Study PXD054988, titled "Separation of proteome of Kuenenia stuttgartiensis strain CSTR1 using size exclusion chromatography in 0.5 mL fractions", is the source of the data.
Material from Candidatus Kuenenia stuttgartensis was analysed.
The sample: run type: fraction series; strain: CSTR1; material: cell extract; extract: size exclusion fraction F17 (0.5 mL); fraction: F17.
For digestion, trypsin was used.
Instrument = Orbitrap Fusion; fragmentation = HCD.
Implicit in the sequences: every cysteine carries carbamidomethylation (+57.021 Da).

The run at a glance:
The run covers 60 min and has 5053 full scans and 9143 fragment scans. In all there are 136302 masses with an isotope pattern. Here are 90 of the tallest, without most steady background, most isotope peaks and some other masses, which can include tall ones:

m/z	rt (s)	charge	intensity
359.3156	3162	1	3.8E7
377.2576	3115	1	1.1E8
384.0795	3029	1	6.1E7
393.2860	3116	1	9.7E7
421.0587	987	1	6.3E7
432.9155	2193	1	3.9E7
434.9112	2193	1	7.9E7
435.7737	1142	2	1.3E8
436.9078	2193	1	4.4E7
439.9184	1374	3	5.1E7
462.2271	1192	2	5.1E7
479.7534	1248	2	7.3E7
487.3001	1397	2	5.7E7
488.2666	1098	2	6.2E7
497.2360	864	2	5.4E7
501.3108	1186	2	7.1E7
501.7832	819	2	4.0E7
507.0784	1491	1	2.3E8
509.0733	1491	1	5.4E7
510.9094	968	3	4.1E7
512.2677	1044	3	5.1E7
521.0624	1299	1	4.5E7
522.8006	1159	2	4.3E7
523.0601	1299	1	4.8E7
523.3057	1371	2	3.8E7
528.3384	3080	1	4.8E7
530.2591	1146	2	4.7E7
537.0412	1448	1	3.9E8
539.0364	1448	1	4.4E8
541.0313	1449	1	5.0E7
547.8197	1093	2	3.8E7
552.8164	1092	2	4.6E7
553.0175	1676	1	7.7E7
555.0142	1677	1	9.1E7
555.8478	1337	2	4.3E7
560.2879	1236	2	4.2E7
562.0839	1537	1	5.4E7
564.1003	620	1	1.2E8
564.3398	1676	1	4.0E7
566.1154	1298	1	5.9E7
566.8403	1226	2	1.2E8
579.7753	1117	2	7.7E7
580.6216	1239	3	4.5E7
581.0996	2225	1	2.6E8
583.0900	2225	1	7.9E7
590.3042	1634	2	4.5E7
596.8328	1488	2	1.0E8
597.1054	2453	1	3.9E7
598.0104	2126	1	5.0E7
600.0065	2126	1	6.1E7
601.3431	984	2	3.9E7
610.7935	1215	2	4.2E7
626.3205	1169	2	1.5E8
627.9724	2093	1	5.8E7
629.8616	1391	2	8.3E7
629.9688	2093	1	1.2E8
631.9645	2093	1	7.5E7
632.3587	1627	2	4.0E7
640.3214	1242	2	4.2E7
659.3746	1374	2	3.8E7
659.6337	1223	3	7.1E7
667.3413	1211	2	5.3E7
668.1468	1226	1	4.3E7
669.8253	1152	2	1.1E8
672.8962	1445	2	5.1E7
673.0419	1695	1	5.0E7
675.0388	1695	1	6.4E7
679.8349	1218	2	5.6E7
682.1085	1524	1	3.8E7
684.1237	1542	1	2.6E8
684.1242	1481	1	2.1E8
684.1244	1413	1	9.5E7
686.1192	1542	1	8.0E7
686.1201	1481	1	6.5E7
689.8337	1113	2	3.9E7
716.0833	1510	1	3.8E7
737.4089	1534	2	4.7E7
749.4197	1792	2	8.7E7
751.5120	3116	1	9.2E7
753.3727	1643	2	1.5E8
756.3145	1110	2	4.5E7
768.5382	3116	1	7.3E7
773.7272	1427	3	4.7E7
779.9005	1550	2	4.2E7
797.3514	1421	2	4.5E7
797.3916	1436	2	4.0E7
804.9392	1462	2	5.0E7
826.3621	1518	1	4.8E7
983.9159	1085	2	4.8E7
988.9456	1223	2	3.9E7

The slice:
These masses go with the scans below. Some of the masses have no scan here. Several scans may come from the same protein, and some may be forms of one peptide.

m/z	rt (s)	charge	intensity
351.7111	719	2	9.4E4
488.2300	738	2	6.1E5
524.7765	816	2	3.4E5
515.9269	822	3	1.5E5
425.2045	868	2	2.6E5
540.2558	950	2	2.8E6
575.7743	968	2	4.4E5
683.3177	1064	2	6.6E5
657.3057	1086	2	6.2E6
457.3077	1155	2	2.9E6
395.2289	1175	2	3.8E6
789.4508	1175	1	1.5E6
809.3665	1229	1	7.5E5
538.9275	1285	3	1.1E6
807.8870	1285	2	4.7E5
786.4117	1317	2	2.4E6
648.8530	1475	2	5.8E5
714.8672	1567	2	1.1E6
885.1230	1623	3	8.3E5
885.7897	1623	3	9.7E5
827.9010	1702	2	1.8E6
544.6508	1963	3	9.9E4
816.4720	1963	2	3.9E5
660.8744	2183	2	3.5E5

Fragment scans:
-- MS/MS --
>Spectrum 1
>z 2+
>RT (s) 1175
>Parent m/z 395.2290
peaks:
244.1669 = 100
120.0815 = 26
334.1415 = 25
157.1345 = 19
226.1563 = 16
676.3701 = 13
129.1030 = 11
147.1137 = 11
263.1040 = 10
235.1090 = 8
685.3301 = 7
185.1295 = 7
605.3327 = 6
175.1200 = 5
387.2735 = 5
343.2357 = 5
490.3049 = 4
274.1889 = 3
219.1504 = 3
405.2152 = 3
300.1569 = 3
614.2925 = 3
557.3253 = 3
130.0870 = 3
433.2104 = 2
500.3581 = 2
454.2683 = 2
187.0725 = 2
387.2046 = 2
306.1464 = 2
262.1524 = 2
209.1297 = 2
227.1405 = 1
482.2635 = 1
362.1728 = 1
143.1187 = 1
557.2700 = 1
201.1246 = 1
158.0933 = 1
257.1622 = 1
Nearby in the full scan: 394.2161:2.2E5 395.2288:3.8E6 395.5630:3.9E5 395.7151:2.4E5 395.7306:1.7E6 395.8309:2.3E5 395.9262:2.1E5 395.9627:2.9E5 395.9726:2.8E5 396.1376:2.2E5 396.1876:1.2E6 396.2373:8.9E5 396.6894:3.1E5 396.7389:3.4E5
Putative peptide: IADFVPK
Reliability: almost certain, 99%
Alternative assignments: none found
From: Putative bifunctional oligoribonuclease and PAP phosphatase NrnA (KsCSTR_46670, A0A2C9CH02, Kuenenia stuttgartiensis)
Annotation: {"120.0815": "imm(F)", "129.1030": "y1-H2O", "130.0870": "y1-NH3", "147.1137": "y1", "157.1345": "a2", "185.1295": "b2", "187.0725": "int(AD)", "226.1563": "y2-H2O", "227.1405": "y2-NH3", "235.1090": "int(DF-CO)", "244.1669": "y2", "263.1040": "int(DF)", "300.1569": "b3", "334.1415": "int(ADF)", "343.2357": "y3", "362.1728": "int(DFV)", "433.2104": "int(ADFV)", "490.3049": "y4", "605.3327": "y5", "676.3701": "y6"}

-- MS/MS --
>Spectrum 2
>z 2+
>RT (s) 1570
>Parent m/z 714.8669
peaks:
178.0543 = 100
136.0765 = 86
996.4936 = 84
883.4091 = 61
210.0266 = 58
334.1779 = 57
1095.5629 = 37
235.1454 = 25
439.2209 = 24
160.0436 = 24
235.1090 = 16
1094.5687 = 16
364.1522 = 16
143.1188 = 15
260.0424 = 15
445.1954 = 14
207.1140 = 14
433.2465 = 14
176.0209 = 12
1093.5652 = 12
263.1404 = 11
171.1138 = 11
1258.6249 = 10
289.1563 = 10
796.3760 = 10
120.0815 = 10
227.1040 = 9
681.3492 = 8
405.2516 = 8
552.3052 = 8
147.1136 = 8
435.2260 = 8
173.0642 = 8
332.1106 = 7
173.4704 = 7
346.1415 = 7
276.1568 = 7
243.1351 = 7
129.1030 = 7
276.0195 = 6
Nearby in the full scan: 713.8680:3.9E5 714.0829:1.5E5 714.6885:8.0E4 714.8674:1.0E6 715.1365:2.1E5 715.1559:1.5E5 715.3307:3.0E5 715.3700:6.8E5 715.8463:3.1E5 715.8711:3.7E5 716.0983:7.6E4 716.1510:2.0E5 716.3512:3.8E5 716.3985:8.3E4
Putative peptide: GLYVISDEIYEK
Reliability: almost certain, 99%
Alternative assignments: none found
From: Aminotransferase (aspC_2, A0A2C9CGZ2, Kuenenia stuttgartiensis)
Annotation: {"129.1030": "y1-H2O", "136.0765": "imm(Y)", "143.1188": "a2", "147.1136": "y1", "171.1138": "b2", "235.1454": "int(YV-CO)", "243.1351": "int(EI)", "263.1404": "int(YV)", "276.1568": "y2", "332.1106": "int(SDE)", "334.1779": "b3", "405.2516": "a4", "433.2465": "b4", "439.2209": "y3", "445.1954": "int(ISDE)", "552.3052": "y4", "681.3492": "y5", "796.3760": "y6", "883.4091": "y7", "996.4936": "y8", "1095.5629": "y9", "1258.6249": "y10"}

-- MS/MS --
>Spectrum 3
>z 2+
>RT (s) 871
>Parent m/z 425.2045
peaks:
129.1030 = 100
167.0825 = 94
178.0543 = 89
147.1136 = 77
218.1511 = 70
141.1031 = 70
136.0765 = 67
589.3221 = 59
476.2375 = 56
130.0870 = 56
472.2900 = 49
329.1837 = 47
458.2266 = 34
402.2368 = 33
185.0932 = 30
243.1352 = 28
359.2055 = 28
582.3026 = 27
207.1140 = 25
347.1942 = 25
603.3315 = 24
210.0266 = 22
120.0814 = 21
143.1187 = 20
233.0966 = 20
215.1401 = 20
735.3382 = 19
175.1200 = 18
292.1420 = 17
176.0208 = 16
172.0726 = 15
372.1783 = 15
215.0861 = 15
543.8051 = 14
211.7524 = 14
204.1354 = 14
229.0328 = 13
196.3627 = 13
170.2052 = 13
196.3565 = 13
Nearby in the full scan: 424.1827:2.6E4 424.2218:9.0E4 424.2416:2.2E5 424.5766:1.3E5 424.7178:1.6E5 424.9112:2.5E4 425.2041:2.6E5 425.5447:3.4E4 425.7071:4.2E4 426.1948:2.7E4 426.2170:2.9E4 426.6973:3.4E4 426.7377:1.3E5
Putative peptide: EMLEEAK
Reliability: highly likely, 95%
Alternative assignments: none found
From: Putative bifunctional oligoribonuclease and PAP phosphatase NrnA (KsCSTR_46670, A0A2C9CH02, Kuenenia stuttgartiensis)
Annotation: {"129.1030": "y1-H2O", "130.0870": "y1-NH3", "147.1136": "y1", "218.1511": "y2", "233.0966": "a2", "329.1837": "y3-H2O", "347.1942": "y3", "372.1783": "int(LEE)", "458.2266": "y4-H2O", "476.2375": "y4", "589.3221": "y5"}

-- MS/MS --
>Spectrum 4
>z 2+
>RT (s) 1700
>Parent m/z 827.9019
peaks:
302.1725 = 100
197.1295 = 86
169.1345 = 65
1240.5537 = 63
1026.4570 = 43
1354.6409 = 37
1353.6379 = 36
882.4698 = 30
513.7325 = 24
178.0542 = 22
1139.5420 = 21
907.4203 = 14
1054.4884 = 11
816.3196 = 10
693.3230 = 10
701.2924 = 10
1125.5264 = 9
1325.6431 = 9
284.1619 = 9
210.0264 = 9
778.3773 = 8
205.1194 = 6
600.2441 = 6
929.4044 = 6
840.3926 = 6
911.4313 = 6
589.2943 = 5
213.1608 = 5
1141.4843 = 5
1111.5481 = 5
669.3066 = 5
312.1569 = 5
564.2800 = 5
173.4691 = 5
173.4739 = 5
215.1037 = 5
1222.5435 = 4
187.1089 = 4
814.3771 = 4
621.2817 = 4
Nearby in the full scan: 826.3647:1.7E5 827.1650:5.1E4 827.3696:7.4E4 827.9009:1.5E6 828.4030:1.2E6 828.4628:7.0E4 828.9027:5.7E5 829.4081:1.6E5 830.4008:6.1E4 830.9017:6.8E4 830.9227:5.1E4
Putative peptide: VDPIDTHEFADIPVS
Reliability: almost certain, 99%
Alternative assignments: none found
From: Putative bifunctional oligoribonuclease and PAP phosphatase NrnA (KsCSTR_46670, A0A2C9CH02, Kuenenia stuttgartiensis)
Annotation: {"187.1089": "a2", "205.1194": "y2", "215.1037": "b2", "284.1619": "a3", "302.1725": "y3", "312.1569": "b3", "564.2800": "int(PIDTH)", "693.3230": "int(PIDTHE)", "778.3773": "b7", "907.4203": "b8", "1054.4884": "b9", "1125.5264": "b10", "1222.5435": "b11-H2O", "1240.5537": "b11", "1325.6431": "y12-H2O", "1353.6379": "b12", "1354.6409": "b12 13C"}

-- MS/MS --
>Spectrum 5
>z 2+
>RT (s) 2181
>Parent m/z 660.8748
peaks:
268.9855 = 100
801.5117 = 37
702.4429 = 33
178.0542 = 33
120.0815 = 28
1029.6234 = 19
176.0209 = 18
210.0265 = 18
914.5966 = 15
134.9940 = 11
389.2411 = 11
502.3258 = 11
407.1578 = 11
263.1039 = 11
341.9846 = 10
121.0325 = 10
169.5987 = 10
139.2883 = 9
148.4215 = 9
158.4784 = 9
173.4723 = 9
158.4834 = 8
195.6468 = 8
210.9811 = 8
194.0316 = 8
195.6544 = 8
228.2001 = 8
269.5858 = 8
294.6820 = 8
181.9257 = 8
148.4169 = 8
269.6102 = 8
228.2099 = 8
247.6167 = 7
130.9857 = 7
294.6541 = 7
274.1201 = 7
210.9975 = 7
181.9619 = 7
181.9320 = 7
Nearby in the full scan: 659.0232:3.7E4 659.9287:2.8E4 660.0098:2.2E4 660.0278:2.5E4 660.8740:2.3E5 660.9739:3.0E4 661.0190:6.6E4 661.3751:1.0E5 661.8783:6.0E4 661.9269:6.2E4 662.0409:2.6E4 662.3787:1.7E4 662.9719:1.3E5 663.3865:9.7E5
Putative peptide: GSFDLVSLLLEK
Reliability: almost certain, 99%
Alternative assignments: none found
From: Aminotransferase (aspC_2, A0A2C9CGZ2, Kuenenia stuttgartiensis)
Annotation: {"120.0815": "imm(F)", "274.1201": "b3-H2O", "389.2411": "y3", "407.1578": "b4", "502.3258": "y4", "702.4429": "y6", "801.5117": "y7", "914.5966": "y8", "1029.6234": "y9"}

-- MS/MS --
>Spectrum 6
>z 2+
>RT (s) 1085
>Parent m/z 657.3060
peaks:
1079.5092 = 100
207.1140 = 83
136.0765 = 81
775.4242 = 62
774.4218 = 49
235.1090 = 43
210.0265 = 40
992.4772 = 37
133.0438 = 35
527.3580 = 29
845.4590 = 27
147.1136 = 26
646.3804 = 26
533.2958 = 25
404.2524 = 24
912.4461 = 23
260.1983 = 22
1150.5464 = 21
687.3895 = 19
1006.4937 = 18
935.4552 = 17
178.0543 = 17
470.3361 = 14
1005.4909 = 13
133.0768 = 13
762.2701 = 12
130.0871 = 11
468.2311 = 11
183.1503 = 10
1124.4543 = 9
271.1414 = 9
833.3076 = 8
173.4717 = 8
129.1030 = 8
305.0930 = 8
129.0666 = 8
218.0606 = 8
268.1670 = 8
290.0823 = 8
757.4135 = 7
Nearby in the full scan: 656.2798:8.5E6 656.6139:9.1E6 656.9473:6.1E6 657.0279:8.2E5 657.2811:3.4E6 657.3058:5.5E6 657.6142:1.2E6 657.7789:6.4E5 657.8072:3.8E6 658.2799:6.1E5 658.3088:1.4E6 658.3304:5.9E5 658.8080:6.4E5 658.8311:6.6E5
Putative peptide: YASGCEIEGSIK
Reliability: almost certain, 99%
Alternative assignments: none found
From: Putative bifunctional oligoribonuclease and PAP phosphatase NrnA (KsCSTR_46670, A0A2C9CH02, Kuenenia stuttgartiensis)
Annotation: {"129.1030": "y1-H2O", "130.0871": "y1-NH3", "133.0438": "imm(C(cam))", "136.0765": "imm(Y)", "147.1136": "y1", "207.1140": "a2", "218.0606": "int(GC)", "235.1090": "b2", "260.1983": "y2", "290.0823": "int(CE)", "305.0930": "int(SGC)", "404.2524": "y4", "468.2311": "y8(2+)", "533.2958": "y5", "646.3804": "y6", "757.4135": "y7-H2O", "775.4242": "y7", "935.4552": "y8", "992.4772": "y9", "1079.5092": "y10", "1150.5464": "y11"}
Likely interfering peptide: AAQCGCGGAECASCGPILK, charge 3, m/z 656.28; its peaks: b3 271.1414, y4 470.3361, y5 527.3580, y6 687.3895, b8 762.2701, y7 774.4218, b9 833.3076, y8 845.4590, y9 1005.4909

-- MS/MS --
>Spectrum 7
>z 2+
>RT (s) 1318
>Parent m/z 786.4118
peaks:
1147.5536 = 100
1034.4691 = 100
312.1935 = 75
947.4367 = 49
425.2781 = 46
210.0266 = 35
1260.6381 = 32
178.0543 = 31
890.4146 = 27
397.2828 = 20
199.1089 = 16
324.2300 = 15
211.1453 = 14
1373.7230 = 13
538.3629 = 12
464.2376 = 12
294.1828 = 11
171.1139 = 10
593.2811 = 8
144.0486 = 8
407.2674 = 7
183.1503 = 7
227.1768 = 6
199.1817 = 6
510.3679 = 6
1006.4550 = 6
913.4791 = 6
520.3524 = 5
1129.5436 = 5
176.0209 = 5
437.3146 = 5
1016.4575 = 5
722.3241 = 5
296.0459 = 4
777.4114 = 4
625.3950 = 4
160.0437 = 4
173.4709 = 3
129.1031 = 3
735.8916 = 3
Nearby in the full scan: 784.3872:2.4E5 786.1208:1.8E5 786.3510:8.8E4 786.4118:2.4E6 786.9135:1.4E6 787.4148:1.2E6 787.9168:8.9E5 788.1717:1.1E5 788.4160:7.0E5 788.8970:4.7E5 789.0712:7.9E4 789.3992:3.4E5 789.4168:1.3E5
Putative peptide: TPLIISGPAEESTEK
Reliability: almost certain, 99%
Alternative assignments: none found
From: Protein translocase subunit SecA (secA, Q1PUK6, Kuenenia stuttgartiensis)
Annotation: {"129.1031": "y1-H2O", "171.1139": "a2", "183.1503": "int(PL-CO)", "199.1089": "b2", "199.1817": "int(LI-CO)", "211.1453": "int(PL)", "227.1768": "int(LI)", "294.1828": "b3-H2O", "312.1935": "b3", "324.2300": "int(PLI)", "397.2828": "a4", "407.2674": "b4-H2O", "425.2781": "b4", "437.3146": "int(PLII)", "464.2376": "y4", "510.3679": "a5", "520.3524": "b5-H2O", "538.3629": "b5", "593.2811": "y5", "625.3950": "b6", "722.3241": "y6", "735.8916": "y14(2+)", "777.4114": "precursor-H2O(2+)", "890.4146": "y8", "947.4367": "y9", "1016.4575": "y10-H2O", "1034.4691": "y10", "1129.5436": "y11-H2O", "1147.5536": "y11", "1260.6381": "y12", "1373.7230": "y13"}

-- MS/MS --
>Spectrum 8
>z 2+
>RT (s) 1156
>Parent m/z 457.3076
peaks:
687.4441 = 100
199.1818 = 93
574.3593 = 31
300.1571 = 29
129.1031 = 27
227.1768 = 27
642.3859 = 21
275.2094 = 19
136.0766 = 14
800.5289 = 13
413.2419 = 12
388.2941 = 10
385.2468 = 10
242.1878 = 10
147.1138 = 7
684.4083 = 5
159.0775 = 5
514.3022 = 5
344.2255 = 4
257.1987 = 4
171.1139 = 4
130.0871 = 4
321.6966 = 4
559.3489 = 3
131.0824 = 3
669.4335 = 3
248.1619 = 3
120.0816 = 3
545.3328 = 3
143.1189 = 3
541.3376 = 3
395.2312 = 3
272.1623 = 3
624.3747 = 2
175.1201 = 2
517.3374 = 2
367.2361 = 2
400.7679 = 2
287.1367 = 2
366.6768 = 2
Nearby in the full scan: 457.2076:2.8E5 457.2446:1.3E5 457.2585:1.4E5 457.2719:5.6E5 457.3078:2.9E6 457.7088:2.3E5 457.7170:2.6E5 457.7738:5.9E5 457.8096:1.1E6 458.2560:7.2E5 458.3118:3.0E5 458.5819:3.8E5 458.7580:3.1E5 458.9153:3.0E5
Putative peptide: LILGEIKK
Reliability: almost certain, 99%
Alternative assignments: none found
From: Putative bifunctional oligoribonuclease and PAP phosphatase NrnA (KsCSTR_46670, A0A2C9CH02, Kuenenia stuttgartiensis)
Annotation: {"129.1031": "y1-H2O", "130.0871": "y1-NH3", "143.1189": "int(LG-CO)", "147.1138": "y1", "171.1139": "int(LG)", "199.1818": "a2", "227.1768": "b2", "242.1878": "int(IK)", "257.1987": "y2-H2O", "275.2094": "y2", "300.1571": "int(LGE)", "344.2255": "y6(2+)", "388.2941": "y3", "400.7679": "y7(2+)", "413.2419": "int(ILGE)", "517.3374": "y4", "574.3593": "y5", "669.4335": "y6-H2O", "687.4441": "y6", "800.5289": "y7"}

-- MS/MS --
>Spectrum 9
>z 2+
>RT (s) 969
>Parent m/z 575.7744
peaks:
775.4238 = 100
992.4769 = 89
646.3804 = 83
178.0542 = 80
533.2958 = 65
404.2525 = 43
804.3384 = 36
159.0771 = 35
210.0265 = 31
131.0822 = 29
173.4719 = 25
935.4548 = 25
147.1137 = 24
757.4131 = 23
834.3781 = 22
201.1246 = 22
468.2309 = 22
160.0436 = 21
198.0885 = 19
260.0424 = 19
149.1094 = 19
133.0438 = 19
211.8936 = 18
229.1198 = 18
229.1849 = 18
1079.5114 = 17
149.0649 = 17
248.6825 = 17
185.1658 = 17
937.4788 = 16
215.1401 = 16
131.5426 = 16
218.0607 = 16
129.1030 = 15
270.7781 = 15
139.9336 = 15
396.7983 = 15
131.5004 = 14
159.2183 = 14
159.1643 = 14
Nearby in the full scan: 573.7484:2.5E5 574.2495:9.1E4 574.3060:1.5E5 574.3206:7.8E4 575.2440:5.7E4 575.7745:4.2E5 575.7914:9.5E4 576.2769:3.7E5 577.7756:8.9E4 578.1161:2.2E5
Against scan 6, the neutral mass is about 163.06 Da lighter. Shared peaks include scan 6's y4, y5, y6, y7, y8, y8(2+), y9 and y10.
Putative peptide: ASGCEIEGSIK
Reliability: almost certain, 99%
Alternative assignments: none found
From: Putative bifunctional oligoribonuclease and PAP phosphatase NrnA (KsCSTR_46670, A0A2C9CH02, Kuenenia stuttgartiensis)
Annotation: {"129.1030": "y1-H2O", "131.0822": "a2", "133.0438": "imm(C(cam))", "147.1137": "y1", "159.0771": "b2", "198.0885": "b3-H2O", "201.1246": "int(SI)", "218.0607": "int(GC)", "404.2525": "y4", "468.2309": "y8(2+)", "533.2958": "y5", "646.3804": "y6", "757.4131": "y7-H2O", "775.4238": "y7", "935.4548": "y8", "992.4769": "y9", "1079.5114": "y10"}

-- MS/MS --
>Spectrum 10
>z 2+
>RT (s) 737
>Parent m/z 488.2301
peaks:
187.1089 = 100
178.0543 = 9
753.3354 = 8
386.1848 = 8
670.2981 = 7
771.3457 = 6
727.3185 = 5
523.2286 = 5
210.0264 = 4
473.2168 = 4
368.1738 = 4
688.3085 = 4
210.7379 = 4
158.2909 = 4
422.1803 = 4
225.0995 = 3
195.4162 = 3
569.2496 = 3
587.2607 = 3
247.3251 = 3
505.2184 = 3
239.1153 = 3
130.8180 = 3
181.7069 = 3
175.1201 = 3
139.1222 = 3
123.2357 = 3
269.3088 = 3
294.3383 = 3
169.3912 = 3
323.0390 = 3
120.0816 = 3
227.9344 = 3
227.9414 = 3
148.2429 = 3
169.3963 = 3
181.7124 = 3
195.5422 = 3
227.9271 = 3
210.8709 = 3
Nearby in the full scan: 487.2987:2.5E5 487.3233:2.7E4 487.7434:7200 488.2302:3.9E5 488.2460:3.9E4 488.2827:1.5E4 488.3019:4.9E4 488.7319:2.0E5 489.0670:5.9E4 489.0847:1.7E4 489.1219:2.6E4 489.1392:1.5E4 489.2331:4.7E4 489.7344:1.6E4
Putative peptide: FTHSNTTPA
Reliability: almost certain, 99%
Alternative assignments: none found
From: Putative bifunctional oligoribonuclease and PAP phosphatase NrnA (KsCSTR_46670, A0A2C9CH02, Kuenenia stuttgartiensis)
Annotation: {"120.0816": "imm(F)", "187.1089": "y2", "225.0995": "int(HS)", "239.1153": "int(TH)", "368.1738": "b3-H2O", "386.1848": "b3", "473.2168": "b4", "569.2496": "b5-H2O", "587.2607": "b5", "670.2981": "b6-H2O", "688.3085": "b6", "771.3457": "b7-H2O"}

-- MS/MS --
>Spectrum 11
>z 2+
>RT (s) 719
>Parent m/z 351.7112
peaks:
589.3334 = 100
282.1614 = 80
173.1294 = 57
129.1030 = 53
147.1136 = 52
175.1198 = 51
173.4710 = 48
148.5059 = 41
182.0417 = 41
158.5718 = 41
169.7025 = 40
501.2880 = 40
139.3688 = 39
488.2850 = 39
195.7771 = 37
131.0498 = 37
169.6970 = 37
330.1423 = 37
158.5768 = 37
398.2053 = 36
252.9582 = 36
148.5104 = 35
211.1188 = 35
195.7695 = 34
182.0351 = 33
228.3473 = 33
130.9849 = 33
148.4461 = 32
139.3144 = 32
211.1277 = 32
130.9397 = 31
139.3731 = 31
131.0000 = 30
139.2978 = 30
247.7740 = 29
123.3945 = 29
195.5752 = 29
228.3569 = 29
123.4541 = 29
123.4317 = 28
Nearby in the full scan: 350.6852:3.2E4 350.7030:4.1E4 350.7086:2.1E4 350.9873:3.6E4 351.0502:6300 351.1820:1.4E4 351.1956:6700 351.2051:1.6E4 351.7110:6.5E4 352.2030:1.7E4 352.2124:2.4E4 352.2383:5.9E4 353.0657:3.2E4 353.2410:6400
Putative peptide: not identified

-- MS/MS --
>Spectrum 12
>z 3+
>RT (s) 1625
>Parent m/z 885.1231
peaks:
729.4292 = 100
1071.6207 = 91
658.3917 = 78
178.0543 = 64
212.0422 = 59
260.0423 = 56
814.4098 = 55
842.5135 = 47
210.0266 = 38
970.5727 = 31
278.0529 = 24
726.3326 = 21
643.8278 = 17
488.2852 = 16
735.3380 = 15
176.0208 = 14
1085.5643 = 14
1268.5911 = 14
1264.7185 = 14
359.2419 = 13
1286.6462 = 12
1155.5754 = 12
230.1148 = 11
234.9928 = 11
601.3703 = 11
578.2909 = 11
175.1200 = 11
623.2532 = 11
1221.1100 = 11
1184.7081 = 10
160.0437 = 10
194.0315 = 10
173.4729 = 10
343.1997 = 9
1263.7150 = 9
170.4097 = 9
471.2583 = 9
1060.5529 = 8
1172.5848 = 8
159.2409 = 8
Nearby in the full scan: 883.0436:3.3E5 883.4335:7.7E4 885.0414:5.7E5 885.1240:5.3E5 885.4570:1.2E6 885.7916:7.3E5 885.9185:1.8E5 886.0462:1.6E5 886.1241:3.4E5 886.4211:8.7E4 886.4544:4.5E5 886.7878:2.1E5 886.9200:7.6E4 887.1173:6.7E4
Putative peptide: AATNIQDHTTSGANSITQLAGLEALR
Reliability: highly likely, 90%
Alternative assignments: none found
From: Aminotransferase (aspC_2, A0A2C9CGZ2, Kuenenia stuttgartiensis)
Annotation: {"175.1200": "y1", "230.1148": "int(TQ)", "343.1997": "int(ITQ)", "359.2419": "y3", "471.2583": "b5", "488.2852": "y4", "601.3703": "y5", "658.3917": "y6", "726.3326": "b15-H2O(2+)", "729.4292": "y7", "735.3380": "b15(2+)", "842.5135": "y8", "970.5727": "y9", "1071.6207": "y10", "1184.7081": "y11", "1268.5911": "b13"}

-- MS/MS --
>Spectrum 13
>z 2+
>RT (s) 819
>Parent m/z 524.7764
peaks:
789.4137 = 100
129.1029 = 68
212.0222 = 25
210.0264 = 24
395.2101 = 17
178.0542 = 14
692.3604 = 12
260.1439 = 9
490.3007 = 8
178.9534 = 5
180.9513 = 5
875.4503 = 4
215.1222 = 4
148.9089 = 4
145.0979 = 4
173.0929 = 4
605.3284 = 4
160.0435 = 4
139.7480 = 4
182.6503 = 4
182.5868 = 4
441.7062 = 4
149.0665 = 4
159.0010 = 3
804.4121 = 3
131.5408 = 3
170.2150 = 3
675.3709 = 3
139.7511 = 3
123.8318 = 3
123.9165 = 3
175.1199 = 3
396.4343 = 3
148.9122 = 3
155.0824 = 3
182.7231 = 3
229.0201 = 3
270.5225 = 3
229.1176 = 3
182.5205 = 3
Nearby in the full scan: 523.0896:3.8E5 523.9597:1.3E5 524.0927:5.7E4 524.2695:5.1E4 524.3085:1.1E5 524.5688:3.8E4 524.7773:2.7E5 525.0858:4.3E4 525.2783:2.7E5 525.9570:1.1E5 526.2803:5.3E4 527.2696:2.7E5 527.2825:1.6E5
Putative peptide: MKPSDTTLR
Reliability: highly likely, 90%
Alternative assignments: none found
From: Putative bifunctional oligoribonuclease and PAP phosphatase NrnA (KsCSTR_46670, A0A2C9CH02, Kuenenia stuttgartiensis)
Annotation: {"175.1199": "y1", "260.1439": "b2", "395.2101": "y7(2+)", "490.3007": "y4", "605.3284": "y5", "692.3604": "y6", "789.4137": "y7"}

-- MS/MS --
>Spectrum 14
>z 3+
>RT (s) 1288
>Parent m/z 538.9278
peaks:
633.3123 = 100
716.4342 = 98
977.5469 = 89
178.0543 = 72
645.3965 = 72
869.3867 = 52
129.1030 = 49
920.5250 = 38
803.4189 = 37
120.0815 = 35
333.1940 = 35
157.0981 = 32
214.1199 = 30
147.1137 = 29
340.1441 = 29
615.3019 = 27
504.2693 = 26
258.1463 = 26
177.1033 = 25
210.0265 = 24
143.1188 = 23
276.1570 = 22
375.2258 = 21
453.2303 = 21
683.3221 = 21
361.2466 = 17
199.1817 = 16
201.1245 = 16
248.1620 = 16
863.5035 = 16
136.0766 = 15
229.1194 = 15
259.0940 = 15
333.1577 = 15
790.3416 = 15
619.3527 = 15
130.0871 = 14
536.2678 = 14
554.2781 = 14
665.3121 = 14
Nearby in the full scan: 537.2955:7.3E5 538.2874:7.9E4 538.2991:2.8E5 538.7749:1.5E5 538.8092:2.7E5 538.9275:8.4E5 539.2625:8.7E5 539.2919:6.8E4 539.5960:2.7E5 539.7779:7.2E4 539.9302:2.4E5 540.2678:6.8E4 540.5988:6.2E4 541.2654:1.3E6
Putative peptide: MAHLTEEGIEEVEK
Reliability: almost certain, 99%
Alternative assignments: none found
From: Protein translocase subunit SecA (secA, Q1PUK6, Kuenenia stuttgartiensis)
Annotation: {"129.1030": "y1-H2O", "130.0871": "y1-NH3", "147.1137": "y1", "258.1463": "y2-H2O", "276.1570": "y2", "333.1577": "b6-H2O(2+)", "340.1441": "b3", "375.2258": "y3", "453.2303": "b4", "504.2693": "y4", "536.2678": "b5-H2O", "554.2781": "b5", "615.3019": "y5-H2O", "633.3123": "y5", "665.3121": "b6-H2O", "683.3221": "b6", "803.4189": "y7", "869.3867": "b8"}

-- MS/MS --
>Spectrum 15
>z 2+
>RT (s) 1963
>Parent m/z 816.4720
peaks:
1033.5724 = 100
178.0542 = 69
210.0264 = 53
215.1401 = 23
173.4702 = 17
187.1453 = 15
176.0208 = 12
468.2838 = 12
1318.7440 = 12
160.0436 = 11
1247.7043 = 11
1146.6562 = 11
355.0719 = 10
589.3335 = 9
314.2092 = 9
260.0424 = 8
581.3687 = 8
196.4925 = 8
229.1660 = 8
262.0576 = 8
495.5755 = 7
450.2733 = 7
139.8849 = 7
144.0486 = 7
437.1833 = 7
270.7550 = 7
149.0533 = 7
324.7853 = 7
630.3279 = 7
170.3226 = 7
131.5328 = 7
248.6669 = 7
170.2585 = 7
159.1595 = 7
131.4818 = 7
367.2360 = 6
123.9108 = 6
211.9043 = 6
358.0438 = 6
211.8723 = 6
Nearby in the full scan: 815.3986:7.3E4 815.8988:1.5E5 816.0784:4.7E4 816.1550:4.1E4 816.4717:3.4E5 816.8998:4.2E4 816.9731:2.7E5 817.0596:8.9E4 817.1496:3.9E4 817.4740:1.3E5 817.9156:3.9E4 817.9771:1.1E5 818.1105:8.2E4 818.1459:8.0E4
Putative peptide: TLVATLPAYLNALSGK
Reliability: highly likely, 90%
Alternative assignments: none found
From: Protein translocase subunit SecA (secA, Q1PUK6, Kuenenia stuttgartiensis)
Annotation: {"187.1453": "a2", "215.1401": "b2", "314.2092": "b3", "367.2360": "b4-H2O", "468.2838": "b5-H2O", "581.3687": "b6-H2O", "589.3335": "y6", "630.3279": "int(PAYLNA)", "1033.5724": "y10", "1146.6562": "y11", "1247.7043": "y12", "1318.7440": "y13"}

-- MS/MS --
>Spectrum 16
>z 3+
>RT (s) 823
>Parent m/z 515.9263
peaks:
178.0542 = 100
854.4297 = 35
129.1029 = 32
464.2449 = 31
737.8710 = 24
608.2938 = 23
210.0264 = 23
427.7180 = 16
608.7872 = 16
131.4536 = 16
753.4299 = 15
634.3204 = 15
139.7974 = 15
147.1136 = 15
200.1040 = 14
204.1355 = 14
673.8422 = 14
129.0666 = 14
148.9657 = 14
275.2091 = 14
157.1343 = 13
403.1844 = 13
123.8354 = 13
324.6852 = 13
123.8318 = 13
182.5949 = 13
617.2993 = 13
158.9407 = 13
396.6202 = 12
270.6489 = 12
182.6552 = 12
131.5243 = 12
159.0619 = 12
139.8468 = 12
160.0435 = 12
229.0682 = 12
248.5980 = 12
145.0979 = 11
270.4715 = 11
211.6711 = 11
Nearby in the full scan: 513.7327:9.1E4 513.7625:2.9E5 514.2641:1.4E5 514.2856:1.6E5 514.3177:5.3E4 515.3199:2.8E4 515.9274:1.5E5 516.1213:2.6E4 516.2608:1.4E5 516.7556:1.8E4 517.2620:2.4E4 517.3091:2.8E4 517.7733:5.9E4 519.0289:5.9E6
Putative peptide: AGAIQSHQAYDEKK
Reliability: highly likely, 90%
Alternative assignments: none found
From: Protein translocase subunit SecA (secA, Q1PUK6, Kuenenia stuttgartiensis)
Annotation: {"129.0666": "b2", "129.1029": "y1-H2O", "147.1136": "y1", "200.1040": "b3", "275.2091": "y2", "608.2938": "y10-H2O(2+)", "608.7872": "y10-NH3(2+)", "617.2993": "y10(2+)", "673.8422": "y11(2+)", "737.8710": "y13(2+)"}

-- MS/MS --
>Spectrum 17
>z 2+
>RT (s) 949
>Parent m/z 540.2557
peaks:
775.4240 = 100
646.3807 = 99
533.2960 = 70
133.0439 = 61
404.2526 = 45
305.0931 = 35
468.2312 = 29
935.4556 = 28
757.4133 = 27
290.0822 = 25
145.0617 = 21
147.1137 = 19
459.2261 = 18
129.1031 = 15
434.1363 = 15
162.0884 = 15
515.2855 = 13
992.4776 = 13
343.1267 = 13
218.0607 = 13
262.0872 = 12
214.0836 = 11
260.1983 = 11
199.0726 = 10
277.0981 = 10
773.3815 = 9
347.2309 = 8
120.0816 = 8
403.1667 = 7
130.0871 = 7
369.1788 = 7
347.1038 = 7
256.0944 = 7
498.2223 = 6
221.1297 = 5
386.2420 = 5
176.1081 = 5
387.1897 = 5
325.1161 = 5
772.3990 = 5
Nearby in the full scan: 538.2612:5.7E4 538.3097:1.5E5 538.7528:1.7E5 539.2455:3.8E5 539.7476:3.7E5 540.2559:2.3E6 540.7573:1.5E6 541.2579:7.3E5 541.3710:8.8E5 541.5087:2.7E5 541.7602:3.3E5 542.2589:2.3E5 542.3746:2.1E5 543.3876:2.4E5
Against scan 9, the neutral mass is about 71.04 Da lighter. Recurring here: that scan's y1, y4, y5, y6, y7, y8, y8(2+) and y9.
Putative peptide: SGCEIEGSIK
Reliability: almost certain, 99%
Alternative assignments: none found
From: Putative bifunctional oligoribonuclease and PAP phosphatase NrnA (KsCSTR_46670, A0A2C9CH02, Kuenenia stuttgartiensis)
Annotation: {"129.1031": "y1-H2O", "130.0871": "y1-NH3", "133.0439": "imm(C(cam))", "145.0617": "b2", "147.1137": "y1", "218.0607": "int(GC)", "260.1983": "y2", "262.0872": "int(CE-CO)", "277.0981": "a3", "290.0822": "int(CE)", "305.0931": "b3", "347.1038": "int(GCE)", "347.2309": "y3", "386.2420": "y4-H2O", "387.1897": "int(IEGS)", "403.1667": "int(CEI)", "404.2526": "y4", "434.1363": "b4", "459.2261": "y8-H2O(2+)", "468.2312": "y8(2+)", "515.2855": "y5-H2O", "533.2960": "y5", "646.3807": "y6", "757.4133": "y7-H2O", "775.4240": "y7", "935.4556": "y8", "992.4776": "y9"}

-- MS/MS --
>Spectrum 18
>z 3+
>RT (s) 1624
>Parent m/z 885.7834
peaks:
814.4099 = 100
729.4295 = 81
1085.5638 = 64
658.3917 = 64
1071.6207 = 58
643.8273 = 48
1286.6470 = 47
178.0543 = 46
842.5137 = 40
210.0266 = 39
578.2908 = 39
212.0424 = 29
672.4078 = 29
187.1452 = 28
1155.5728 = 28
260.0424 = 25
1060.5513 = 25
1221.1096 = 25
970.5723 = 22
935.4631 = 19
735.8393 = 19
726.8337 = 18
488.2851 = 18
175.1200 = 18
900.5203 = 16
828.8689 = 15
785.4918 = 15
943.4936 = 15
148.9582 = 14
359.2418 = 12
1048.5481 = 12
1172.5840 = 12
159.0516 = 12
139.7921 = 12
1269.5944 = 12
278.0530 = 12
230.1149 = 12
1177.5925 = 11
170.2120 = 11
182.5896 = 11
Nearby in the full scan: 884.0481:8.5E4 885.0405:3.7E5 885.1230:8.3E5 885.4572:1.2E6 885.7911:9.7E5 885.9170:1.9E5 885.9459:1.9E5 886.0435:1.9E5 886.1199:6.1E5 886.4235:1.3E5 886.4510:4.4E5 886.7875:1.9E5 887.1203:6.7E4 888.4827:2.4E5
Putative peptide: AATN[Deamidated]IQDHTTSGANSITQLAGLEALR as its M+1 isotope
Reliability: about even, 55%
Alternative assignments: AATNIQDHTTSGAN[Deamidated]SITQLAGLEALR as its M+1 isotope (less likely, 20%); AATNIQ[Deamidated]DHTTSGANSITQLAGLEALR as its M+1 isotope (less likely, 15%)
From: Aminotransferase (aspC_2, A0A2C9CGZ2, Kuenenia stuttgartiensis)
Annotation (best match): {"175.1200": "y1", "359.2418": "y3", "488.2851": "y4", "658.3917": "y6", "729.4295": "y7", "842.5137": "y8", "970.5723": "y9", "1071.6207": "y10"}

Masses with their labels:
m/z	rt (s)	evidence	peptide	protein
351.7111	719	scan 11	unknown	-
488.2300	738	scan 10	FTHSNTTPA	Putative bifunctional oligoribonuclease and PAP phosphatase NrnA (A0A2C9CH02)
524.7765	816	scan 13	MKPSDTTLR	Putative bifunctional oligoribonuclease and PAP phosphatase NrnA (A0A2C9CH02)
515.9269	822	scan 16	AGAIQSHQAYDEKK	secA
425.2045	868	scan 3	EMLEEAK	Putative bifunctional oligoribonuclease and PAP phosphatase NrnA (A0A2C9CH02)
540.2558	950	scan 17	SGCEIEGSIK	Putative bifunctional oligoribonuclease and PAP phosphatase NrnA (A0A2C9CH02)
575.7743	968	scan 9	ASGCEIEGSIK	Putative bifunctional oligoribonuclease and PAP phosphatase NrnA (A0A2C9CH02)
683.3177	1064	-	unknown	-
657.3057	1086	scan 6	YASGCEIEGSIK	Putative bifunctional oligoribonuclease and PAP phosphatase NrnA (A0A2C9CH02)
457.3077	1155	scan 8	LILGEIKK	Putative bifunctional oligoribonuclease and PAP phosphatase NrnA (A0A2C9CH02)
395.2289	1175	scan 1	IADFVPK	Putative bifunctional oligoribonuclease and PAP phosphatase NrnA (A0A2C9CH02)
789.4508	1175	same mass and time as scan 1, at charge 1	IADFVPK	Putative bifunctional oligoribonuclease and PAP phosphatase NrnA (A0A2C9CH02)
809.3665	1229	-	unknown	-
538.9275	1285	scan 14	MAHLTEEGIEEVEK	secA
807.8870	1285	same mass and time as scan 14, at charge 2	MAHLTEEGIEEVEK	secA
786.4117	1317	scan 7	TPLIISGPAEESTEK	secA
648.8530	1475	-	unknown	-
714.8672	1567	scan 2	GLYVISDEIYEK	Aminotransferase (A0A2C9CGZ2)
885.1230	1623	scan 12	AATNIQDHTTSGANSITQLAGLEALR	Aminotransferase (A0A2C9CGZ2)
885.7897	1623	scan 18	AATN[Deamidated]IQDHTTSGANSITQLAGLEALR as its M+1 isotope (uncertain)	Aminotransferase (A0A2C9CGZ2)
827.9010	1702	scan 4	VDPIDTHEFADIPVS	Putative bifunctional oligoribonuclease and PAP phosphatase NrnA (A0A2C9CH02)
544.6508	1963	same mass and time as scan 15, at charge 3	TLVATLPAYLNALSGK	secA
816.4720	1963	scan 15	TLVATLPAYLNALSGK	secA
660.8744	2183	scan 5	GSFDLVSLLLEK	Aminotransferase (A0A2C9CGZ2)

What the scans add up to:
- Scans 1, 3, 4, 6, 8, 9, 10, 13 and 17: 9 peptides of Putative bifunctional oligoribonuclease and PAP phosphatase NrnA (KsCSTR_46670, A0A2C9CH02, Kuenenia stuttgartiensis). These scans cover residues 1-9, 102-108, 171-179, 236-257, 302-313 and 318-325 of its 332 residues.
- Scans 2, 5, 12 and 18: 3 peptides of Aminotransferase (aspC_2, A0A2C9CGZ2, Kuenenia stuttgartiensis). These scans cover residues 196-207, 258-283 and 339-350 of its 391 residues.
- Scans 7, 14, 15 and 16: 4 peptides of Protein translocase subunit SecA (secA, Q1PUK6, Kuenenia stuttgartiensis). These scans cover residues 115-130, 160-173, 229-243 and 268-281 of its 880 residues.